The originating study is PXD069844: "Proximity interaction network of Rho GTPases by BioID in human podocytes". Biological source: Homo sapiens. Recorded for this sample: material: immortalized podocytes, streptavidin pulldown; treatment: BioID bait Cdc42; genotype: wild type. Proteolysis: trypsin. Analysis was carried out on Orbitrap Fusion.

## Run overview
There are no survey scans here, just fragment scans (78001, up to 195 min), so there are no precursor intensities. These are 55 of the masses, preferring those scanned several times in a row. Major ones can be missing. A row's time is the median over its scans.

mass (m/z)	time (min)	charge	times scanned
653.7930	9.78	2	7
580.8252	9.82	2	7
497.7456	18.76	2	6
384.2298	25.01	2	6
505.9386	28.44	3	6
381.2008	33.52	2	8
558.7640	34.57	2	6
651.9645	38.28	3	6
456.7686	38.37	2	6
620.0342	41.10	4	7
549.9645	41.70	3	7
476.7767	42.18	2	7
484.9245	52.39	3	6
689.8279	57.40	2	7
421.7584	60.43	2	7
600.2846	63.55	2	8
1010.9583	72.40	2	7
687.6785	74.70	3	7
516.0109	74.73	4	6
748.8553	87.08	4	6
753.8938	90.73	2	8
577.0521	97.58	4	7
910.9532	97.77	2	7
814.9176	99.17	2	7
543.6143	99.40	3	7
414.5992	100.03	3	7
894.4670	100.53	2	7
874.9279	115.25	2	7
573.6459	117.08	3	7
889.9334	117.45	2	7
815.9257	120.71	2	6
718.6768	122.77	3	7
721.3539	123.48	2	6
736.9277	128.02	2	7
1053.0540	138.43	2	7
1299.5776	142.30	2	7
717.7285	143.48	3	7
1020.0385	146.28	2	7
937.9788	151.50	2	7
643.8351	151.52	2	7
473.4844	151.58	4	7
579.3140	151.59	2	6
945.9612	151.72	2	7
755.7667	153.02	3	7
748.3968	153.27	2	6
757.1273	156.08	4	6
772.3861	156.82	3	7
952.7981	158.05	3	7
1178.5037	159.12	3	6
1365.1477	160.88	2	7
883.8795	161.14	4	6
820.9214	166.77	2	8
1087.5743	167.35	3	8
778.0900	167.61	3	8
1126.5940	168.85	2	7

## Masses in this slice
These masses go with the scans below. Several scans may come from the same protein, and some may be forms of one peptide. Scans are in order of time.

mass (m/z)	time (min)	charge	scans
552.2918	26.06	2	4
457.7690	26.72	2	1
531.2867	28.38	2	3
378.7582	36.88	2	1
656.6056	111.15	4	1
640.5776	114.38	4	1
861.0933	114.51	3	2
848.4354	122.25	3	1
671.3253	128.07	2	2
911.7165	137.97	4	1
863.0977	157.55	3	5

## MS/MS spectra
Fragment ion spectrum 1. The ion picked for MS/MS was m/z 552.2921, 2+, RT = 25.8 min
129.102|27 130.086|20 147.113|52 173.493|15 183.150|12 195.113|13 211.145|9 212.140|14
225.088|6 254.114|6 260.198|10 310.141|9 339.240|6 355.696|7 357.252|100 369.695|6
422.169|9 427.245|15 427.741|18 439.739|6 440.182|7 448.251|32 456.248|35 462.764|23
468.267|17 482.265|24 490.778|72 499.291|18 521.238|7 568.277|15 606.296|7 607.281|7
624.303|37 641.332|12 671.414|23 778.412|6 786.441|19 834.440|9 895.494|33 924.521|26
Assignments:
ion	m/z
y1-H2O+	129.102
y1-NH3+	130.086
y1+	147.113
y2+	260.198
y3-H2O+	339.240
y3+	357.252
y6+	671.414
y7+	786.441
Suggested sequence: [Acetyl]-M[Oxidation]KDNTVPLK, 0.99
Source protein: Bifunctional ligase/repressor BirA (birA, P06709, Escherichia coli), a common contaminant

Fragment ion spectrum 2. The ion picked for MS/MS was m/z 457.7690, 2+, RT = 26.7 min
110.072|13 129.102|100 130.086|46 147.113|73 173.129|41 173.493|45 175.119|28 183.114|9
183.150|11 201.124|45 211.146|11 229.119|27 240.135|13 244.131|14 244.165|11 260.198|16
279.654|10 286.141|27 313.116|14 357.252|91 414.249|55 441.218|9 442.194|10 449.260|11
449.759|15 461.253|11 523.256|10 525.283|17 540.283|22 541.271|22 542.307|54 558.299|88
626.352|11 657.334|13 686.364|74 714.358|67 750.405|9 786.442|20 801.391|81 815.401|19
Compared with scan 1, this peptide measures about 189.05 Da lighter. Shared peaks include scan 1's y1+, y2+, y3+ and y7+.
Assignments:
ion	m/z
y1-H2O+	129.102
y1-NH3+	130.086
y1+	147.113
b2+	244.131
y2+	260.198
b5++	279.654
y3+	357.252
b4-H2O+	441.218
b4-NH3+	442.194
p-NH3++	449.260
b5-H2O+	540.283
b5-NH3+	541.271
b5+	558.299
y7+	786.442
Suggested sequence: KDNTVPLK, 0.99
Source protein: Bifunctional ligase/repressor BirA (birA, P06709, Escherichia coli), a common contaminant
Probable co-eluting peptide: LSGDQPAAR (2+, m/z 457.74): y1+ 175.119, b2+ 201.124, y4+ 414.249, y5+ 542.307, y6+ 657.334, y7+ 714.358, y8+ 801.391

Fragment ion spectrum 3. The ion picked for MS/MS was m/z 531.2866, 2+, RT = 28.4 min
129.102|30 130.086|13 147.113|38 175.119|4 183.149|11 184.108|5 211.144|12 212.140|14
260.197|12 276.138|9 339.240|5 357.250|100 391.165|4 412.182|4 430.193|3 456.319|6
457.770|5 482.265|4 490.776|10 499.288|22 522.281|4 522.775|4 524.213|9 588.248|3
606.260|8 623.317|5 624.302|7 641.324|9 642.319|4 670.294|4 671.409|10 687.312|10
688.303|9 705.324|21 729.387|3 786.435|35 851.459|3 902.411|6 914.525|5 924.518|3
Against scan 1, this peptide measures about 42.01 Da lighter. Shared peaks include scan 1's y1+, y2+, y3+, y6+ and y7+.
Assignments:
ion	m/z
y1-H2O+	129.102
y1-NH3+	130.086
y1+	147.113
int PL-CO	183.149
int PL	211.144
b2-CH4SO+	212.140
y2+	260.197
b2+	276.138
y3-H2O+	339.240
y3+	357.250
b3+	391.165
int DNTV	430.193
y4+	456.319
y8++	457.770
p-CH4SO++	499.288
p-H2O++	522.281
p-NH3++	522.775
b5-H2O+	588.248
b5+	606.260
b6-CH4SO+	641.324
y6+	671.409
b6-H2O+	687.312
b6-NH3+	688.303
b6+	705.324
y7+	786.435
b8-CH4SO+	851.459
y8+	914.525
Suggested sequence: M[Oxidation]KDNTVPLK, 0.99
Source protein: Bifunctional ligase/repressor BirA (birA, P06709, Escherichia coli), a common contaminant

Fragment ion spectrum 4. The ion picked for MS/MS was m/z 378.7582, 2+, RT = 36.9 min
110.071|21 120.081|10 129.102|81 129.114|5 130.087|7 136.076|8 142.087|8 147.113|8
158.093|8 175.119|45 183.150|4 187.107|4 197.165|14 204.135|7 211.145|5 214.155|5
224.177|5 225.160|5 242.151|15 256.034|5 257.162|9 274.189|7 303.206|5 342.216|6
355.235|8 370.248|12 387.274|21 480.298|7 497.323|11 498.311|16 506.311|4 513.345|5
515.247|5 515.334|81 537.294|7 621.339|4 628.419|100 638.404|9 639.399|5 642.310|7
Assignments:
ion	m/z
R immonium	129.114
y1-NH3+	158.093
y1+	175.119
b2-H2O+	224.177
b2-NH3+	225.160
int LGA	242.151
y2-NH3+	257.162
y2+	274.189
int ILGA	355.235
p-NH3++	370.248
y5-NH3+	498.311
y5+	515.334
y6+	628.419
Suggested sequence: KILGAVR, 0.75 or something else, 0.25
Source protein: pre-mRNA splicing regulator USH1G (USH1G, Q495M9), if the peptide is right

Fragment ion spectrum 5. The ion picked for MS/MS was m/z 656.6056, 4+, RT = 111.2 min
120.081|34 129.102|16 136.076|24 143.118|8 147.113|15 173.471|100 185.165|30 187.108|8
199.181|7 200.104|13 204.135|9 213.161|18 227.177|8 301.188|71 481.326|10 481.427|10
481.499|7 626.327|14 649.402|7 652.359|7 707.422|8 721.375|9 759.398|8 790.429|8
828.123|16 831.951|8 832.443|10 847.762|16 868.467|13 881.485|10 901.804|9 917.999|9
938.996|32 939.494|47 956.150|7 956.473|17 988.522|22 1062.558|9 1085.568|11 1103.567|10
Assignments:
ion	m/z
F immonium	120.081
y1-H2O+	129.102
y1+	147.113
y2-NH3+	187.108
y2+	204.135
y3+	301.188
b16+++	626.327
p-NH3++++	652.359
b14++	831.951
b15++	881.485
b16++	938.996
b16++ iso1	939.494
b17++	988.522
b19-H2O++	1103.567
Suggested sequence: AAINK[Carboxymethyl]HIQTLRDWGVDVFTVPGK, 0.30 or something else, 0.70
Source protein: Bifunctional ligase/repressor BirA (birA, P06709, Escherichia coli), a common contaminant, if the peptide is right

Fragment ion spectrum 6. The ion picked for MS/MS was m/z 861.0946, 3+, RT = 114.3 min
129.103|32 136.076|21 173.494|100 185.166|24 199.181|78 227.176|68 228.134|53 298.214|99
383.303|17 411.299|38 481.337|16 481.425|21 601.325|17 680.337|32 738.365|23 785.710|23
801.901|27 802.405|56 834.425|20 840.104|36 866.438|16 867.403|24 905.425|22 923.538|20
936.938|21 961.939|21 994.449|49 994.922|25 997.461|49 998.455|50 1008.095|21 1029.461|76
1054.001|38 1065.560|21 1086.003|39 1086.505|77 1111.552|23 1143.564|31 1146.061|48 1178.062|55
Assignments:
ion	m/z
a2+	199.181
b2+	227.176
b3+	298.214
a4+	383.303
b4+	411.299
b11++	601.325
y6+	680.337
y22+++	785.710
b15++	801.901
y8-CH4SO+	802.405
y19-CH4SO++	997.461
y19++	1029.461
y20-CH4SO++	1054.001
y20++	1086.003
y20++ iso1	1086.505
y22-CH4SO++	1146.061
y22++	1178.062
Suggested sequence: LIALLANGEFHSGEQLGETLGM[Oxidation]SR with a sodium ion in place of a proton (+21.982 Da); the site is not settled, 0.40 or something else, 0.60
Source protein: Bifunctional ligase/repressor BirA (birA, P06709, Escherichia coli), a common contaminant, if the peptide is right

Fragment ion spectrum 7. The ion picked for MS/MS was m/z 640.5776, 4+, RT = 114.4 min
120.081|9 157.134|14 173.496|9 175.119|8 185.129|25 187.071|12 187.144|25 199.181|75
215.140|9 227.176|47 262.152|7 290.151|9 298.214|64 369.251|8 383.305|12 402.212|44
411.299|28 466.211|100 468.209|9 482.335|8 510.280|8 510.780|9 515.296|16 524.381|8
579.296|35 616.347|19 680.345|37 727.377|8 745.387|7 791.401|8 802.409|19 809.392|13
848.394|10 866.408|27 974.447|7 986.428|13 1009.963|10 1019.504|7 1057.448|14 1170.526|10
Assignments:
ion	m/z
F immonium	120.081
int IA-CO	157.134
y1+	175.119
int IA	185.129
int GE	187.071
int TL-CO	187.144
a2+	199.181
int TL	215.140
b2+	227.176
y2+	262.152
y5++	290.151
b3+	298.214
int ALLA	369.251
a4+	383.305
y4-CH4SO+	402.212
b4+	411.299
y4+	466.211
y5-CH4SO+	515.296
b5+	524.381
y5+	579.296
y6-CH4SO+	616.347
y6+	680.345
y7-CH4SO+	745.387
y8-CH4SO+	802.409
y7+	809.392
y8-H2O+	848.394
y8+	866.408
y19-NH3++	1009.963
Suggested sequence: LIALLANGEFHSGEQLGETLGM[Oxidation]SR, 0.90
Source protein: Bifunctional ligase/repressor BirA (birA, P06709, Escherichia coli), a common contaminant

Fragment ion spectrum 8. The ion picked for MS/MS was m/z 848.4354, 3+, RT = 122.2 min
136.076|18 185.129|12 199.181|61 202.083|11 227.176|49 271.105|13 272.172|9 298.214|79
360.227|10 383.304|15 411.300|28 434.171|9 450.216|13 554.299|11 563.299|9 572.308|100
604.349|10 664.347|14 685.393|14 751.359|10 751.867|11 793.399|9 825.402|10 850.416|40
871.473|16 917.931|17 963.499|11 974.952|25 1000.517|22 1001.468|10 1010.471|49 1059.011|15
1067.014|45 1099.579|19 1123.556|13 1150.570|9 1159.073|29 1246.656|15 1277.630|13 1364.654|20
Against scan 7, this peptide measures about 16.00 Da lighter. The peaks in common include that scan's b2+, b3+ and b4+. Shifted by that mass: that scan's y4+ to 450.216, y5+ to 563.299, y6+ to 664.347, y7+ to 793.399, y8+ to 850.416.
Assignments:
ion	m/z
int IA	185.129
a2+	199.181
b2+	227.176
b3+	298.214
a4+	383.304
b4+	411.300
y4+	450.216
y5+	563.299
y6+	664.347
y14++	751.359
y14++ iso1	751.867
y7+	793.399
y8+	850.416
y17++	917.931
y9+	963.499
y18++	974.952
y19-H2O++	1001.468
y19++	1010.471
y20++	1067.014
y21++	1123.556
y22-NH3++	1150.570
y22++	1159.073
y12+	1277.630
y13+	1364.654
Suggested sequence: LIALLANGEFHSGEQLGETLGMSR, 0.99
Source protein: Bifunctional ligase/repressor BirA (birA, P06709, Escherichia coli), a common contaminant

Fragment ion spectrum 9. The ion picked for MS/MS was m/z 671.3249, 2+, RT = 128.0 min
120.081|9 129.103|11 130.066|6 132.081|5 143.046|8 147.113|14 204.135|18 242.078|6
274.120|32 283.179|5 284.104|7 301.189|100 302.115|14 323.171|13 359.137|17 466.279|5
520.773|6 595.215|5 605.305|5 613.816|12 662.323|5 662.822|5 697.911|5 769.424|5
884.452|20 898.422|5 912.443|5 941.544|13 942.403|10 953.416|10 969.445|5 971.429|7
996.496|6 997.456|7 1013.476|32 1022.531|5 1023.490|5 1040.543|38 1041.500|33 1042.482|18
Assignments:
ion	m/z
F immonium	120.081
y1-H2O+	129.103
y1+	147.113
y2+	204.135
a2+	274.120
y3-H2O+	283.179
b2-H2O+	284.104
y3+	301.189
b2+	302.115
b3+	359.137
y10++	520.773
b5+	595.215
y11-NH3++	605.305
y11++	613.816
p-H2O++	662.323
p-NH3++	662.822
y8+	884.452
b8+	942.403
y10-H2O+	1022.531
y10+	1040.543
Suggested sequence: DWGVDVFTVPGK with a sodium ion in place of a proton (+21.982 Da) (unlocalised), 0.90
Source protein: Bifunctional ligase/repressor BirA (birA, P06709, Escherichia coli), a common contaminant

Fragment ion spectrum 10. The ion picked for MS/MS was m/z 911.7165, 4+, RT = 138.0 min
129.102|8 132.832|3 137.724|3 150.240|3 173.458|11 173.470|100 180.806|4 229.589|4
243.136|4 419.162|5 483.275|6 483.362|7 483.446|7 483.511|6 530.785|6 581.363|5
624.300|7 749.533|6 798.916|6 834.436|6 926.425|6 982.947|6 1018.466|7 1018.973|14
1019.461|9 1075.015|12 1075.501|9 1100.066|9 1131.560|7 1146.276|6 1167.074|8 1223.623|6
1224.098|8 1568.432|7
Assignments:
ion	m/z
y18++	982.947
y19++	1018.466
y19++ iso1	1018.973
y20++	1075.015
y21++	1131.560
y22++	1167.074
y23++	1223.623
Suggested sequence: [Acetyl]-M[Oxidation]KDNTVPLKLIALLANGEFHSGEQLGETLGM[Oxidation]SR, 0.60 or something else, 0.40
Source protein: Bifunctional ligase/repressor BirA (birA, P06709, Escherichia coli), a common contaminant, if the peptide is right

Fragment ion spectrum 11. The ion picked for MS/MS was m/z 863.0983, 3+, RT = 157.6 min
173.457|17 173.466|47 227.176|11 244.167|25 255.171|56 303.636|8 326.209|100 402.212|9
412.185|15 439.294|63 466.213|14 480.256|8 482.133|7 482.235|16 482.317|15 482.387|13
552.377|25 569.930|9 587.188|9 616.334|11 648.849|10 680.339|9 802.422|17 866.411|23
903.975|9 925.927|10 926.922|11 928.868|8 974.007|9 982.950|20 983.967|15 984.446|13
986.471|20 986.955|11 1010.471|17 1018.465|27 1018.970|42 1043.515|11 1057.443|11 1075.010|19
Assignments:
ion	m/z
a2+	227.176
b2+	255.171
b3+	326.209
y4-CH4SO+	402.212
b4+	439.294
y4+	466.213
b5+	552.377
y6+	680.339
y8+	866.411
y17++	925.927
y18++	982.950
y19-CH4SO++	986.471
y19++	1018.465
y19++ iso1	1018.970
y20++	1075.010
Suggested sequence: [Formyl]-LIALLANGEFHSGEQLGETLGM[Oxidation]SR, 0.40 or something else, 0.60
Source protein: Bifunctional ligase/repressor BirA (birA, P06709, Escherichia coli), a common contaminant, if the peptide is right

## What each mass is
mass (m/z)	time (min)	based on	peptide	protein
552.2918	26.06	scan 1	[Acetyl]-M[Oxidation]KDNTVPLK	birA of Escherichia coli, a contaminant
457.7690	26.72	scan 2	KDNTVPLK	birA of Escherichia coli, a contaminant
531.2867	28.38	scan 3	M[Oxidation]KDNTVPLK	birA of Escherichia coli, a contaminant
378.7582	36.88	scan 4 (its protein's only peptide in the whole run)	KILGAVR (uncertain)	USH1G, if the peptide is right (rests on one peptide)
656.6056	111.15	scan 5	AAINK[Carboxymethyl]HIQTLRDWGVDVFTVPGK (only a guess)	birA of Escherichia coli, a contaminant, if the peptide is right
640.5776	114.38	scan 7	LIALLANGEFHSGEQLGETLGM[Oxidation]SR	birA of Escherichia coli, a contaminant
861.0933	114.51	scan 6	LIALLANGEFHSGEQLGETLGM[Oxidation]SR plus a sodium ion in place of a proton (+21.982 Da), site not determined (only a guess)	birA of Escherichia coli, a contaminant, if the peptide is right
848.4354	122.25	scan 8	LIALLANGEFHSGEQLGETLGMSR	birA of Escherichia coli, a contaminant
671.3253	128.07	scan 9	DWGVDVFTVPGK with a sodium ion in place of a proton (+21.982 Da); the site is not settled	birA of Escherichia coli, a contaminant
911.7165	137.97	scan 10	[Acetyl]-M[Oxidation]KDNTVPLKLIALLANGEFHSGEQLGETLGM[Oxidation]SR (uncertain)	birA of Escherichia coli, a contaminant, if the peptide is right
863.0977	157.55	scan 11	[Formyl]-LIALLANGEFHSGEQLGETLGM[Oxidation]SR (only a guess)	birA of Escherichia coli, a contaminant, if the peptide is right

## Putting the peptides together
- Scans 1, 2, 3, 7, 8 and 9: 4 peptides of Bifunctional ligase/repressor BirA (birA, P06709, Escherichia coli), a common contaminant. These scans cover residues 1-33 and 45-56 of its 321 residues. Scans 5, 6, 10 and 11 may belong here too.